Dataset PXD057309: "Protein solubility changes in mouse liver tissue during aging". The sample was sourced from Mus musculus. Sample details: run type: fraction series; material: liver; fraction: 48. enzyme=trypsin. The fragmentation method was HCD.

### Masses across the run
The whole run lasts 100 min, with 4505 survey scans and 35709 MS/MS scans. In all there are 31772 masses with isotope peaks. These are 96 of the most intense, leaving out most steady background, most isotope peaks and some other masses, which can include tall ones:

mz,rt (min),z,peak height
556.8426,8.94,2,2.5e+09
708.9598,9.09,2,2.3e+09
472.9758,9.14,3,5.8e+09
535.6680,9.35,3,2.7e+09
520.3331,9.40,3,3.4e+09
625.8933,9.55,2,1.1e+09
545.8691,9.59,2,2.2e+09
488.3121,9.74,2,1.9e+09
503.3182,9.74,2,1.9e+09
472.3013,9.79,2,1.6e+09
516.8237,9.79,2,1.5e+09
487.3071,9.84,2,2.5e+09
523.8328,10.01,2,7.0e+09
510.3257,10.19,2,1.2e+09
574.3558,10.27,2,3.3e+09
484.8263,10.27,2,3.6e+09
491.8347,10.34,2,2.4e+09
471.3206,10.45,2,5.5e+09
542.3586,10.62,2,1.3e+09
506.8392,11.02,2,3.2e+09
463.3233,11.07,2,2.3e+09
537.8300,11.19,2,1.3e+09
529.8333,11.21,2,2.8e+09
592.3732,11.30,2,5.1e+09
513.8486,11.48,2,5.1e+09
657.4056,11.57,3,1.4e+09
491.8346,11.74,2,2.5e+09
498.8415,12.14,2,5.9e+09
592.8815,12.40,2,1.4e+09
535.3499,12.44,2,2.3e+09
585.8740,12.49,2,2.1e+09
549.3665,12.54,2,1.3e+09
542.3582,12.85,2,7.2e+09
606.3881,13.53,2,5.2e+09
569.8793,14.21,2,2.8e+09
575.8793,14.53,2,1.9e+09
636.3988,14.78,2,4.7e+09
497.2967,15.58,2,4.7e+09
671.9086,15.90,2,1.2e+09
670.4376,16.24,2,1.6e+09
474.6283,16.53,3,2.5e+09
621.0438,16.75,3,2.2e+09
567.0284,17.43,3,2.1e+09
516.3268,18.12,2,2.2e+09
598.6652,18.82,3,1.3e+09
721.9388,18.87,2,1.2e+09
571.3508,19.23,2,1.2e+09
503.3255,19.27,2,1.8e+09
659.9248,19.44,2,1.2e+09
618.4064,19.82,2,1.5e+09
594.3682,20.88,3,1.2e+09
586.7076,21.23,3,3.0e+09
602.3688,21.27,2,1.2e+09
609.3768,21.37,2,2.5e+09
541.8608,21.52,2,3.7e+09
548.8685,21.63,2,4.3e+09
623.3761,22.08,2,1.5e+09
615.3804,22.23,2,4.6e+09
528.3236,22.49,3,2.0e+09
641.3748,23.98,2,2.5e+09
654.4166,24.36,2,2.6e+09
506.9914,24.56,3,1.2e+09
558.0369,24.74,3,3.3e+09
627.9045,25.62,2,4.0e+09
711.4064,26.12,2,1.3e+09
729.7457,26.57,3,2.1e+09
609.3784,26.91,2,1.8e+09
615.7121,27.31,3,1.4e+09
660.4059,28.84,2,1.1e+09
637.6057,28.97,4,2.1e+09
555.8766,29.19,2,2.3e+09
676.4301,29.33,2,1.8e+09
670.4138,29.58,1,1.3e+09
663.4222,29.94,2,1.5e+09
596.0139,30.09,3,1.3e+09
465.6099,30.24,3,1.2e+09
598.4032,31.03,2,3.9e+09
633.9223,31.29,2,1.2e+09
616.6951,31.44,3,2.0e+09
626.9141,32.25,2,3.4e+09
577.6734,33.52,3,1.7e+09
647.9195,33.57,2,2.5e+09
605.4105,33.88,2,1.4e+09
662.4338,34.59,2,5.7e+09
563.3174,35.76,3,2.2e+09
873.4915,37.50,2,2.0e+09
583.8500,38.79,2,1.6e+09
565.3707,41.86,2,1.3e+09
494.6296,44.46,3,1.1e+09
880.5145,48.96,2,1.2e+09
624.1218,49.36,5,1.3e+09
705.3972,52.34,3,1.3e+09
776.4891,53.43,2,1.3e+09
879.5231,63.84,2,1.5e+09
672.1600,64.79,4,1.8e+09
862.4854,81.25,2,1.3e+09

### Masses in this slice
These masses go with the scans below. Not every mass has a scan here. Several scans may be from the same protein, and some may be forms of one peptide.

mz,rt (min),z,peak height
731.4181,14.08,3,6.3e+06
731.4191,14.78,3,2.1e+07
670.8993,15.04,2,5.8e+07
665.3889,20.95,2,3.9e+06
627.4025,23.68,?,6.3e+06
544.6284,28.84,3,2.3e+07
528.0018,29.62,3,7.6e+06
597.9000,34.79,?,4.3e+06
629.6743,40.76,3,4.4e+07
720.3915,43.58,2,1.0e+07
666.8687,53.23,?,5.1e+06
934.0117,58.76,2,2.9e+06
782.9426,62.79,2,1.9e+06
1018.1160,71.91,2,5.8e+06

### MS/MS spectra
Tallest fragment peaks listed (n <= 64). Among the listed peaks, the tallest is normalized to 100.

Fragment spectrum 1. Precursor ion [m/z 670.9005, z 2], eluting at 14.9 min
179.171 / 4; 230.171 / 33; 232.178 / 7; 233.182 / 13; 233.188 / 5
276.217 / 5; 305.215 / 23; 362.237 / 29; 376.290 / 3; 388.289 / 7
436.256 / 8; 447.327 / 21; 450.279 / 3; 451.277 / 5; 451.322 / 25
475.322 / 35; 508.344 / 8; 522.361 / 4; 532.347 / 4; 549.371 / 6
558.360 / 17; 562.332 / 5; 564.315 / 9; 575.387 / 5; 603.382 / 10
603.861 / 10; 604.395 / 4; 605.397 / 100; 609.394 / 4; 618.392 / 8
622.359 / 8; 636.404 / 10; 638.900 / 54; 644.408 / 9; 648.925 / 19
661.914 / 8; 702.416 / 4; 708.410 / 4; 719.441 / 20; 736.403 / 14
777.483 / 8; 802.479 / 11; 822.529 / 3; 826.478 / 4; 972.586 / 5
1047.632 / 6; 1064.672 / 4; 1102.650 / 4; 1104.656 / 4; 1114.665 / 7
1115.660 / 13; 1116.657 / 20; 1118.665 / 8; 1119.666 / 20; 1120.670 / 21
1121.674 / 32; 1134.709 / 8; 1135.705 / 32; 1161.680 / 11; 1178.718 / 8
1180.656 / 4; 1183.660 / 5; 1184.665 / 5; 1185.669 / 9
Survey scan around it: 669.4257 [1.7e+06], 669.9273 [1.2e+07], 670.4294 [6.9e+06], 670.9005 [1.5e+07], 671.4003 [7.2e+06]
Annotated peaks: 451.322: y1 +K[TMTpro], 508.344: y2 +G, 605.397: y3 +P, 719.441: y4 +N, 362.237: b1 +[TMTpro]-G, 475.322: b2 +L, 622.359: b3 +M[Oxidation], 736.403: b4 +N, 702.416: y4-NH3, 802.479: y5-CH4SO, 558.360: b3-CH4SO, 826.478: b6-CH4SO, 447.327: a2, 708.410: a4, 638.900: precursor-CH4SO(2+), 305.215: intact tag
Peptide: [TMTpro]-GLM[Oxidation]NPGK[TMTpro] (prob. 99%)
Source protein: Probable D-lactate dehydrogenase, mitochondrial (Ldhd, Q7TNG8)

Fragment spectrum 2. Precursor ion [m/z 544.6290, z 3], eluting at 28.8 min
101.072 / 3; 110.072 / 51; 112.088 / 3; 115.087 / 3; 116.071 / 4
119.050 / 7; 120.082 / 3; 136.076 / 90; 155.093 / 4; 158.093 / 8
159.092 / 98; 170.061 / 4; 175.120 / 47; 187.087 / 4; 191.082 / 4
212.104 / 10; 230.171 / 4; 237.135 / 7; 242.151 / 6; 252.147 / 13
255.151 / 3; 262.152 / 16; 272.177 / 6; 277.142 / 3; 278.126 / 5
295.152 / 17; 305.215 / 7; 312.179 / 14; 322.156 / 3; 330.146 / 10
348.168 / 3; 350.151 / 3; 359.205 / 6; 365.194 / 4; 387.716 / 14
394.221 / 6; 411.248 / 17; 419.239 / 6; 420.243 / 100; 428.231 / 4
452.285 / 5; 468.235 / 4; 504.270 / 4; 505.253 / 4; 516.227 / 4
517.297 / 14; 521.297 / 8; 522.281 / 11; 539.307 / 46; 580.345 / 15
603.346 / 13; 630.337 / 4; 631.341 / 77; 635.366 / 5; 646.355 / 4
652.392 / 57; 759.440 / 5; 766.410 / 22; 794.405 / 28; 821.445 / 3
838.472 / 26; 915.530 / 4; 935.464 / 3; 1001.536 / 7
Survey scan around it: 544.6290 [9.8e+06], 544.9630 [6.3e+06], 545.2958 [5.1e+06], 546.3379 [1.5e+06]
Annotated peaks: 175.120: y1 +R, 312.179: y2 +H, 411.248: y3 +V, 539.307: y4 +Q, 652.392: y5 +I, 838.472: y6 +W, 1001.536: y7 +Y, 420.243: b1 +[TMTpro]-D, 517.297: b2 +P, 631.341: b3 +N, 794.405: b4 +Y, 158.093: y1-NH3, 295.152: y2-NH3, 394.221: y3-NH3, 521.297: y4-H2O, 522.281: y4-NH3, 635.366: y5-NH3, 821.445: y6-NH3, 603.346: a3, 766.410: a4, 212.104: int PN, 237.135: int VH, 242.151: int IQ, 322.156: int YW-CO, 350.151: int YW, 365.194: int QVH, 428.231: int WIQ, 101.072: imm Q, 110.072: imm H, 112.088: imm R-NH3, 136.076: imm Y, 159.092: imm W, 305.215: intact tag
Peptide: [TMTpro]-DPNYWIQVHR (prob. 99%)
Source protein: Partitioning defective 3 homolog (Pard3, E0CZ83)

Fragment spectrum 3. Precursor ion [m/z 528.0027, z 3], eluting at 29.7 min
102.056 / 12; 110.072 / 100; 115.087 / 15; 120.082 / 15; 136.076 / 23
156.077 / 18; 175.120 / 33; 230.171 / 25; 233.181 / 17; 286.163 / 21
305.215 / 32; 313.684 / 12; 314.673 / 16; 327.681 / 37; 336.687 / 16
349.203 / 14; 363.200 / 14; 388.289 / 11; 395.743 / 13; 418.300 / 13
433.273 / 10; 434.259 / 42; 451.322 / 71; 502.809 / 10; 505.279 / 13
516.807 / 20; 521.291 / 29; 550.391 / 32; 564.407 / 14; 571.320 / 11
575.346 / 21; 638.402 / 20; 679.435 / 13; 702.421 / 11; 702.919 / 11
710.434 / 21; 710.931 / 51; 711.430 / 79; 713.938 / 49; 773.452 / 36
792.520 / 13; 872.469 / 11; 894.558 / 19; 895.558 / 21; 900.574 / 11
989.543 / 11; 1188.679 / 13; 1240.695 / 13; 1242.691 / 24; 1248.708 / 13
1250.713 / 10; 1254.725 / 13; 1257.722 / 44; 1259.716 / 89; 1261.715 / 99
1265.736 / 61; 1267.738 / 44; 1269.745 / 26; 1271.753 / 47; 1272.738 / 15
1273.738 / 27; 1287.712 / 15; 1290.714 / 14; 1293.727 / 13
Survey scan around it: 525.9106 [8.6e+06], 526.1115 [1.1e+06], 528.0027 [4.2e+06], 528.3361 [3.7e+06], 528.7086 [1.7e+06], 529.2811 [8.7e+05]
Annotated peaks: 451.322: y1 +K[TMTpro], 550.391: y2 +V, 679.435: y3 +E, 792.520: y4 +L, 434.259: b1 +[TMTpro]-E, 521.291: b2 +S, 395.743: b4(2+) +LR, 516.807: b6(2+) +LE, 773.452: b4-NH3, 102.056: imm E, 305.215: intact tag
Peptide: [TMTpro]-ESLRLEVK[TMTpro] (prob. 99%)
Source protein: Proto-oncogene tyrosine-protein kinase Src (Src, P05480) (or a close relative)

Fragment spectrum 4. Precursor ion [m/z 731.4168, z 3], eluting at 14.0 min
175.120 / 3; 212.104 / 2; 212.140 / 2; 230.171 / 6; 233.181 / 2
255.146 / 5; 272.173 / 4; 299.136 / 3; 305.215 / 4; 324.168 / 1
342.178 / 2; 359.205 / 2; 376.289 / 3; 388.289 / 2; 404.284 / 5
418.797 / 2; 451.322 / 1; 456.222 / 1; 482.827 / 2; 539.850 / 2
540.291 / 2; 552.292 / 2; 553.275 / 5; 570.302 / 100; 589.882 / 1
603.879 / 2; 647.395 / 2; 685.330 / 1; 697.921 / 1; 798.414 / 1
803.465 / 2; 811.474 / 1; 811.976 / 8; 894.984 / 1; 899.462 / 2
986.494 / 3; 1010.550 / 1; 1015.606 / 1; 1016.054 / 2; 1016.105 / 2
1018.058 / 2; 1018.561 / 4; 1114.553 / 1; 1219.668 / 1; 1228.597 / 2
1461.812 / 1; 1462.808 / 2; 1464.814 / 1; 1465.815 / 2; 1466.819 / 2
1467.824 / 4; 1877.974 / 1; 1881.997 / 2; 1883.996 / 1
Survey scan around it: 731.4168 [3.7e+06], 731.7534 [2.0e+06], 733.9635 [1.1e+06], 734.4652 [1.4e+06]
Annotated peaks: 175.120: y1 +R, 272.173: y2 +P, 359.205: y3 +S, 570.302: y5 +PN, 685.330: y6 +D, 798.414: y7 +L, 899.462: y8 +T, 986.494: y9 +S, 1114.553: y10 +Q, 1228.597: y11 +N, 894.984: y13(2+) +K[TMTpro]Q, 404.284: b1 +[TMTpro]-V, 418.797: b2(2+) +K[TMTpro], 482.827: b3(2+) +Q, 539.850: b4(2+) +N, 603.879: b5(2+) +Q, 647.395: b6(2+) +S, 697.921: b7(2+) +T, 811.976: b9(2+) +LD, 255.146: y2-NH3, 342.178: y3-NH3, 456.222: y4-NH3, 552.292: y5-H2O, 553.275: y5-NH3, 803.465: b9-NH3(2+), 376.289: a1, 212.104: int PN, 299.136: int PNS, 305.215: intact tag
Peptide: [TMTpro]-VK[TMTpro]QNQSTLDPNSPR (prob. 99%)
Source protein: Cytochrome P450 2A12 (Cyp2a12, P56593)

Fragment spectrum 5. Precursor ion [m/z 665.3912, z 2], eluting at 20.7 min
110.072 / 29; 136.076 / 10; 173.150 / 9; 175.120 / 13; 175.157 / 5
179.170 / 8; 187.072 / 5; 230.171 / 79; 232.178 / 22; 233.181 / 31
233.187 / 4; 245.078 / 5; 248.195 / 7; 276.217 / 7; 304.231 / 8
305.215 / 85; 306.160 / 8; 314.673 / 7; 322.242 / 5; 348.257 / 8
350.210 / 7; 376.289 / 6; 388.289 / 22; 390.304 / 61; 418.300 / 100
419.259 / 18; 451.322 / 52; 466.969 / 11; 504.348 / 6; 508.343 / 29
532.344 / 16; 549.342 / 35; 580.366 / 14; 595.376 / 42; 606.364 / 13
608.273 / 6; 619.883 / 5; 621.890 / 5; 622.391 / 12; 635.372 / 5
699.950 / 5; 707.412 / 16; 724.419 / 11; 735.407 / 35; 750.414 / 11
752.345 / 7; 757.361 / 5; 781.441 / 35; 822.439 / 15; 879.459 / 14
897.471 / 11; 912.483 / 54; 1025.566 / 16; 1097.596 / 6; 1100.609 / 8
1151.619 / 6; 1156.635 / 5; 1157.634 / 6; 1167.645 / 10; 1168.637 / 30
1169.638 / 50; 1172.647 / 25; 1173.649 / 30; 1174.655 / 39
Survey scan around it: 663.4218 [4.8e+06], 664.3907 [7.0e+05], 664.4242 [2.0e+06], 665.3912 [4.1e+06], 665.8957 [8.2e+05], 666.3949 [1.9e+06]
Annotated peaks: 451.322: y1 +K[TMTpro], 508.343: y2 +G, 595.376: y3 +S, 724.419: y4 +E, 781.441: y5 +G, 912.483: y6 +M, 418.300: b1 +[TMTpro]-I, 549.342: b2 +M, 606.364: b3 +G, 735.407: b4 +E, 822.439: b5 +S, 879.459: b6 +G, 390.304: a1, 707.412: a4, 305.215: intact tag
Peptide: [TMTpro]-IMGESGK[TMTpro] (prob. 99%)
Source protein: Partitioning defective 3 homolog (Pard3, E0CZ83)

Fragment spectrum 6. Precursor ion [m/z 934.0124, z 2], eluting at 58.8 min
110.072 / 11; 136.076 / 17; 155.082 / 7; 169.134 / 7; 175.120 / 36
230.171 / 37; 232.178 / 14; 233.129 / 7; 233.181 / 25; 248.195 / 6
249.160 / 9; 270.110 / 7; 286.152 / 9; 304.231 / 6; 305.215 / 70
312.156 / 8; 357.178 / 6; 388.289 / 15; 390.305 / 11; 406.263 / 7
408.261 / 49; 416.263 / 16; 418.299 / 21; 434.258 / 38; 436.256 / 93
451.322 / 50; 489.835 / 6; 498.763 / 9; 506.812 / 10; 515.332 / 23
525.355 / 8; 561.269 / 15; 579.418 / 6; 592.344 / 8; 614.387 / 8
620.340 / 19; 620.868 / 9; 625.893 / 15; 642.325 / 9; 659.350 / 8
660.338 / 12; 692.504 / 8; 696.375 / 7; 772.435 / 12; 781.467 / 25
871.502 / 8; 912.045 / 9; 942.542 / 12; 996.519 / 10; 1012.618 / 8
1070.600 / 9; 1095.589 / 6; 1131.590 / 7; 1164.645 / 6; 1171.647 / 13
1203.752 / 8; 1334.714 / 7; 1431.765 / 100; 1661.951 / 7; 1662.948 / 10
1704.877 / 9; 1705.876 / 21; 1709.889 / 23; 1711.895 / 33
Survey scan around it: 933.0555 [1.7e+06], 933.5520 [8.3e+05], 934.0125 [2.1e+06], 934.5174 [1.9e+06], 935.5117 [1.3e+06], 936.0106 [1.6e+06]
Annotated peaks: 175.120: y1 +R, 416.263: y3 +IQ, 659.350: y5 +NE, 772.435: y6 +I, 871.502: y7 +V, 942.542: y8 +A, 1070.600: y9 +Q, 1171.647: y10 +T, 1334.714: y11 +Y, 1431.765: y12 +P, 436.256: b1 +[TMTpro]-M, 696.375: b3 +PY, 996.519: b6 +TQA, 1095.589: b7 +V, 286.152: y2-NH3, 642.325: y5-NH3, 408.261: a1, 357.178: int INE, 561.269: int PYTQA, 660.338: int PYTQAV, 136.076: imm Y, 305.215: intact tag
Peptide: [TMTpro]-MPYTQAVINEIQR (prob. 99%)
Source protein: Cytochrome P450 2A12 (Cyp2a12, P56593)

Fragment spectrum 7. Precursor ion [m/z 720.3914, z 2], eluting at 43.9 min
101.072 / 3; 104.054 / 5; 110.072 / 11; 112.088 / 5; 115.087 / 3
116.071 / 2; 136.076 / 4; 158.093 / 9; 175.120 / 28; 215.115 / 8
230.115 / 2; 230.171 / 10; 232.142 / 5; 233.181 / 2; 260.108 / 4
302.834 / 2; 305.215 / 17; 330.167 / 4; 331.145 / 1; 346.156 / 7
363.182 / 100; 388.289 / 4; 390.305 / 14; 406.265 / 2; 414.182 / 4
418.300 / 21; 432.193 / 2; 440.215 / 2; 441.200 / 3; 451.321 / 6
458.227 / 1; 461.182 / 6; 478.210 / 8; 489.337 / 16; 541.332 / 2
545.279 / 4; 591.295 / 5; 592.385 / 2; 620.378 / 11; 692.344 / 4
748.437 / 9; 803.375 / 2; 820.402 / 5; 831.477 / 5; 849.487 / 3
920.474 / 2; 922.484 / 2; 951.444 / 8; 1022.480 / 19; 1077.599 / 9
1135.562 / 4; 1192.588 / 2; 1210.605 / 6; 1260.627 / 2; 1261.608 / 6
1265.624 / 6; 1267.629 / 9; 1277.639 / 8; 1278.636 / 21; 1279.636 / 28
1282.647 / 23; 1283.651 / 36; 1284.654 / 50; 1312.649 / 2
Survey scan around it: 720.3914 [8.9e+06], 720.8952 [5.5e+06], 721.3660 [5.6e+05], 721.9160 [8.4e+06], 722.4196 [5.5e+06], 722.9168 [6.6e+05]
Annotated peaks: 175.120: y1 +R, 232.142: y2 +G, 363.182: y3 +M, 478.210: y4 +D, 591.295: y5 +L, 692.344: y6 +T, 820.402: y7 +Q, 951.444: y8 +M, 1022.480: y9 +A, 418.300: b1 +[TMTpro]-I, 489.337: b2 +A, 620.378: b3 +M, 748.437: b4 +Q, 849.487: b5 +T, 1077.599: b7 +LD, 158.093: y1-NH3, 215.115: y2-NH3, 346.156: y3-NH3, 461.182: y4-NH3, 803.375: y7-NH3, 831.477: b5-H2O, 390.305: a1, 592.385: a3, 230.115: int QT, 260.108: int MQ, 330.167: int TLD, 331.145: int AMQ, 432.193: int AMQT, 458.227: int QTLD, 101.072: imm Q, 104.054: imm M, 112.088: imm R-NH3, 305.215: intact tag
Peptide: [TMTpro]-IAMQTLDMGR (prob. 99%)
Source protein: Short-chain specific acyl-CoA dehydrogenase, mitochondrial (Acads, Q07417)

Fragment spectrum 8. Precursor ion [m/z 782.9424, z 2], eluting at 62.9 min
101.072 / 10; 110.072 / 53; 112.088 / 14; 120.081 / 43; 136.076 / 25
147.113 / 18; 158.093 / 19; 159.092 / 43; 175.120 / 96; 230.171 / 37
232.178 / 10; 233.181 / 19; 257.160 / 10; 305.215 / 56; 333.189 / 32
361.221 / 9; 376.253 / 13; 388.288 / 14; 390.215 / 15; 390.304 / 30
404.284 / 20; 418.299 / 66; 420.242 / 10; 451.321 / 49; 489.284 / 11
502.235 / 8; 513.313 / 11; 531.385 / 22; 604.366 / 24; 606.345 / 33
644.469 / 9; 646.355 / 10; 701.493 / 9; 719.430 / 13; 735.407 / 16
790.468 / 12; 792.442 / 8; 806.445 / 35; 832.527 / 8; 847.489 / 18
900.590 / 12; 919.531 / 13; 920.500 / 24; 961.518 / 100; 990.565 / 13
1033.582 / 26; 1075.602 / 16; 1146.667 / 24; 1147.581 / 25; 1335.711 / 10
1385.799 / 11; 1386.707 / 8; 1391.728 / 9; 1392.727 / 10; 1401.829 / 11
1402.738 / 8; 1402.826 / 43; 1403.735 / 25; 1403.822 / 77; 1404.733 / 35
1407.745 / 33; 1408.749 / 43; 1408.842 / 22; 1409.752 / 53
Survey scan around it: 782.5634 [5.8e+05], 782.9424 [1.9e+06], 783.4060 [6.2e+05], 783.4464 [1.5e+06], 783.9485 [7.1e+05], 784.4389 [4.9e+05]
Annotated peaks: 175.120: y1 +R, 333.189: y3 +SA, 646.355: y6 +ALE, 961.518: y9 +MAL, 1147.581: y11 +AD, 418.299: b1 +[TMTpro]-L, 604.366: b3 +AD, 735.407: b4 +M, 806.445: b5 +A, 919.531: b6 +L, 990.565: b7 +A, 158.093: y1-NH3, 390.304: a1, 112.088: imm R-NH3, 305.215: intact tag
Peptide: [TMTpro]-LADMALALESAR (prob. 99%)
Source protein: Short-chain specific acyl-CoA dehydrogenase, mitochondrial (Acads, Q07417)

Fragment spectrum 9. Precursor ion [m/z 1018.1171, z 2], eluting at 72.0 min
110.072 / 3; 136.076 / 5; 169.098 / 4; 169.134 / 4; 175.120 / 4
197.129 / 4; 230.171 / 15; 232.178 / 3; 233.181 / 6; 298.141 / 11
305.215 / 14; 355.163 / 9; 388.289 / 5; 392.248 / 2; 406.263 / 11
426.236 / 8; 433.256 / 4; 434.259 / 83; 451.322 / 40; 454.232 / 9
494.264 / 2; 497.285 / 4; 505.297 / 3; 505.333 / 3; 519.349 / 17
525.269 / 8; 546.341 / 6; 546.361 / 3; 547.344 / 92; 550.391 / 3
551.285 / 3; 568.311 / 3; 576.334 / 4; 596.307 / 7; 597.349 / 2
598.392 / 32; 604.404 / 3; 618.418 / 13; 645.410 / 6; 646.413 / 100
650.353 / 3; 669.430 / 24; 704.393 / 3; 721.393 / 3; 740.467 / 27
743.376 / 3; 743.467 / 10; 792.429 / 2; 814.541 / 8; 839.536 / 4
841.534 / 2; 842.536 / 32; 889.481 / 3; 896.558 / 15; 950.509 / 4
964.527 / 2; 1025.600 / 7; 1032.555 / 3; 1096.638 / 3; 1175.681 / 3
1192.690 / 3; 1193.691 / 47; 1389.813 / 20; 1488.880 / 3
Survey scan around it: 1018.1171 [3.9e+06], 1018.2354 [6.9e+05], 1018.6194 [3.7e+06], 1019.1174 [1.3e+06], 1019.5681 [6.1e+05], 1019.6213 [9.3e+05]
Annotated peaks: 451.322: y1 +K[TMTpro], 598.392: y2 +F, 669.430: y3 +A, 740.467: y4 +A, 839.536: y5 +V, 896.558: y6 +G, 1025.600: y7 +E, 1096.638: y8 +A, 1193.691: y9 +P, 597.349: y9(2+), 1389.813: y11 +PV, 1488.880: y12 +V, 434.259: b1 +[TMTpro]-E, 547.344: b2 +I, 646.413: b3 +V, 743.467: b4 +P, 842.536: b5 +V, 1175.681: y9-H2O, 406.263: a1, 519.349: a2, 618.418: a3, 814.541: a5, 169.098: int PA, 169.134: int VP-CO, 197.129: int VP, 298.141: int PAE, 355.163: int PAEG, 454.232: int PAEGV, 494.264: int PVPAE, 525.269: int PAEGVA, 551.285: int PVPAEG, 305.215: intact tag
Peptide: [TMTpro]-EIVPVPAEGVAAFK[TMTpro] (prob. 99%)
Source protein: E3 ubiquitin-protein ligase TRIM56 (Trim56, Q80VI1)

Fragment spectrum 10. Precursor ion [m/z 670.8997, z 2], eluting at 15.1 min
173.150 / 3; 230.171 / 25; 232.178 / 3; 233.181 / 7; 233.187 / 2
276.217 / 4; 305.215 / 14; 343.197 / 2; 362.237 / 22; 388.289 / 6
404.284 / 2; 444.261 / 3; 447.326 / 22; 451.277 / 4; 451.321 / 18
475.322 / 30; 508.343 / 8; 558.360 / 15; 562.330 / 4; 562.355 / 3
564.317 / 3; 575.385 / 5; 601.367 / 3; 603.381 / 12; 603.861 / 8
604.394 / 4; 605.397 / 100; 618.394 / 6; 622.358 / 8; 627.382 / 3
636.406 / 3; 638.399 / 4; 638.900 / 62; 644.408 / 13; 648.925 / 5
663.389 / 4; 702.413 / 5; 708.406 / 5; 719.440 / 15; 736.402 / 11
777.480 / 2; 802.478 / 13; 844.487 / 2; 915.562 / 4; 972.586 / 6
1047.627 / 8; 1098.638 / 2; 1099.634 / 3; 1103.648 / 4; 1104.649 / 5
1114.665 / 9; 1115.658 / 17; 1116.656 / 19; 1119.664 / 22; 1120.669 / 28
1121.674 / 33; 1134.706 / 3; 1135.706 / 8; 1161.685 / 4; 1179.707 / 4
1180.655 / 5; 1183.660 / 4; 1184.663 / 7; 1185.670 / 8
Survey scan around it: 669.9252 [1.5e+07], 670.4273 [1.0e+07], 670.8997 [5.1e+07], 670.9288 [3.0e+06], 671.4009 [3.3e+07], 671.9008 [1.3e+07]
The same precursor as scan 1 and at about the same time. Shared peaks include scan 1's b1, b2, b3, b4, y1, y2, y3 and y4.
Annotated peaks: 451.321: y1 +K[TMTpro], 508.343: y2 +G, 605.397: y3 +P, 719.440: y4 +N, 362.237: b1 +[TMTpro]-G, 475.322: b2 +L, 622.358: b3 +M[Oxidation], 736.402: b4 +N, 702.413: y4-NH3, 802.478: y5-CH4SO, 915.562: y6-CH4SO, 558.360: b3-CH4SO, 447.326: a2, 708.406: a4, 638.900: precursor-CH4SO(2+), 305.215: intact tag
Peptide: [TMTpro]-GLM[Oxidation]NPGK[TMTpro] (prob. 99%)
Source protein: Probable D-lactate dehydrogenase, mitochondrial (Ldhd, Q7TNG8)

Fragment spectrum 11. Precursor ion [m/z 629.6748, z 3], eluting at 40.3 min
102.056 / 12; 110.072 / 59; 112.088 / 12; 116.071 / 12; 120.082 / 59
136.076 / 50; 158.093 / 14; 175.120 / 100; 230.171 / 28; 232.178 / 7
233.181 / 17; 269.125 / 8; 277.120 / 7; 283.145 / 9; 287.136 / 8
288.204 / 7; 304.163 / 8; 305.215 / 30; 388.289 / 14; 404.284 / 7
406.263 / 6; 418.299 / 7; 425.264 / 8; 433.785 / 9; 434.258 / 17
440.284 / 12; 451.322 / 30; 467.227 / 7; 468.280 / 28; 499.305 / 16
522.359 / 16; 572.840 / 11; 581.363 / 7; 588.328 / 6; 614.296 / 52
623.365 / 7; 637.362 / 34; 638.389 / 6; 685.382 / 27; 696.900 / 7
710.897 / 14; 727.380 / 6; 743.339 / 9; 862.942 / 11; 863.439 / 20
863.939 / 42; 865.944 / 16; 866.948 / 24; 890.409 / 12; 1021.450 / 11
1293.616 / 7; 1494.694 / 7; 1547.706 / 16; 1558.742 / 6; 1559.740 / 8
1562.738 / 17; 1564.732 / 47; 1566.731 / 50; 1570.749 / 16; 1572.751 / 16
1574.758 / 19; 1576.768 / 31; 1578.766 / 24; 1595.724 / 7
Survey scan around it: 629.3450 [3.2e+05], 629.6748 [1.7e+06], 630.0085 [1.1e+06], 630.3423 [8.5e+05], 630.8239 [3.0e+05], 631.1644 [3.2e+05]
Annotated peaks: 175.120: y1 +R, 304.163: y2 +E, 467.227: y3 +Y, 614.296: y4 +F, 743.339: y5 +E, 890.409: y6 +F, 1021.450: y7 +M, 727.380: y8(2+) +K[TMTpro], 434.258: b1 +[TMTpro]-E, 433.785: b2(2+) +K[TMTpro], 499.305: b3(2+) +M, 572.840: b4(2+) +F, 637.362: b5(2+) +E, 710.897: b6(2+) +F, 158.093: y1-NH3, 287.136: y2-NH3, 406.263: a1, 102.056: imm E, 112.088: imm R-NH3, 120.082: imm F, 136.076: imm Y, 305.215: intact tag
Peptide: [TMTpro]-EK[TMTpro]MFEFYER (prob. 99%)
Source protein: NADH dehydrogenase [ubiquinone] iron-sulfur protein 2, mitochondrial (Ndufs2, Q91WD5)

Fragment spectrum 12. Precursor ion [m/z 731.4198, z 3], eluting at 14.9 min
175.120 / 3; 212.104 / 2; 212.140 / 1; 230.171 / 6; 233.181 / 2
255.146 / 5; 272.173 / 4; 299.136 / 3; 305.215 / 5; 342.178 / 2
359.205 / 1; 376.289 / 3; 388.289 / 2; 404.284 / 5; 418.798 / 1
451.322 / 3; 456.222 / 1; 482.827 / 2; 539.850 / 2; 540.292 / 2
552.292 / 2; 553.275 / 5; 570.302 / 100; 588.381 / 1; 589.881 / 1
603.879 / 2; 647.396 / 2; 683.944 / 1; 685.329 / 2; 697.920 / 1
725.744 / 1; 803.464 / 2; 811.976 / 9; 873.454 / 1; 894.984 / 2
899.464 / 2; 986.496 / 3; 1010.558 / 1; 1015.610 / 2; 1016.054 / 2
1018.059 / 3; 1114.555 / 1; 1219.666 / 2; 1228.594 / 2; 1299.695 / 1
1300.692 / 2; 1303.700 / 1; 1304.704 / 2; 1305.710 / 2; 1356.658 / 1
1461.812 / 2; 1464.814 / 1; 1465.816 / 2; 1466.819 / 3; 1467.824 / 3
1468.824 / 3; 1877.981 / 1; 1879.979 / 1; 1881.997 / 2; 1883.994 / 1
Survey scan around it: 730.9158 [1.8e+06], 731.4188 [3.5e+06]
The same precursor as scan 4. Recurring here: that scan's y3, y5, y6, y8, y9, y10, y11 and y13(2+).
Annotated peaks: 175.120: y1 +R, 272.173: y2 +P, 359.205: y3 +S, 570.302: y5 +PN, 685.329: y6 +D, 899.464: y8 +TL, 986.496: y9 +S, 1114.555: y10 +Q, 1228.594: y11 +N, 1356.658: y12 +Q, 894.984: y13(2+) +K[TMTpro], 404.284: b1 +[TMTpro]-V, 418.798: b2(2+) +K[TMTpro], 482.827: b3(2+) +Q, 539.850: b4(2+) +N, 603.879: b5(2+) +Q, 647.396: b6(2+) +S, 697.920: b7(2+) +T, 811.976: b9(2+) +LD, 255.146: y2-NH3, 342.178: y3-NH3, 456.222: y4-NH3, 552.292: y5-H2O, 553.275: y5-NH3, 803.464: b9-NH3(2+), 376.289: a1, 725.744: precursor-NH3(3+), 212.104: int PN, 299.136: int PNS, 305.215: intact tag
Peptide: [TMTpro]-VK[TMTpro]QNQSTLDPNSPR (prob. 99%)
Source protein: Cytochrome P450 2A12 (Cyp2a12, P56593)

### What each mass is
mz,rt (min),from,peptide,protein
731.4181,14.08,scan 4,[TMTpro]-VK[TMTpro]QNQSTLDPNSPR,Cyp2a12
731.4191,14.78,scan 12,[TMTpro]-VK[TMTpro]QNQSTLDPNSPR,Cyp2a12
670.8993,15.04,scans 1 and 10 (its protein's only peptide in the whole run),[TMTpro]-GLM[Oxidation]NPGK[TMTpro],Ldhd (rests on one peptide)
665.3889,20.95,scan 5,[TMTpro]-IMGESGK[TMTpro],Pard3
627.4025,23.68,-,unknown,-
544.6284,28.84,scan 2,[TMTpro]-DPNYWIQVHR,Pard3
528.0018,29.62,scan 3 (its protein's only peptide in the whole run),[TMTpro]-ESLRLEVK[TMTpro],Src (or a close relative) (rests on one peptide)
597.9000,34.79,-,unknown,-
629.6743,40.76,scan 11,[TMTpro]-EK[TMTpro]MFEFYER,Ndufs2
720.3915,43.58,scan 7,[TMTpro]-IAMQTLDMGR,Acads
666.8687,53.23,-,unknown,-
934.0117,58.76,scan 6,[TMTpro]-MPYTQAVINEIQR,Cyp2a12
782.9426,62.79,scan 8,[TMTpro]-LADMALALESAR,Acads
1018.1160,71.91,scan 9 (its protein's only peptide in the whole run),[TMTpro]-EIVPVPAEGVAAFK[TMTpro],Trim56 (rests on one peptide)

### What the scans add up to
- Scans 2 and 5: 2 peptides of Partitioning defective 3 homolog (Pard3, E0CZ83). These scans cover residues 41-50 and 725-731 of its 1094 residues.
- Scans 4, 6 and 12: 2 peptides of Cytochrome P450 2A12 (Cyp2a12, P56593). These scans cover residues 251-264 and 347-359 of its 492 residues.
- Scans 7 and 8: 2 peptides of Short-chain specific acyl-CoA dehydrogenase, mitochondrial (Acads, Q07417). These scans cover residues 263-272 and 314-325 of its 412 residues.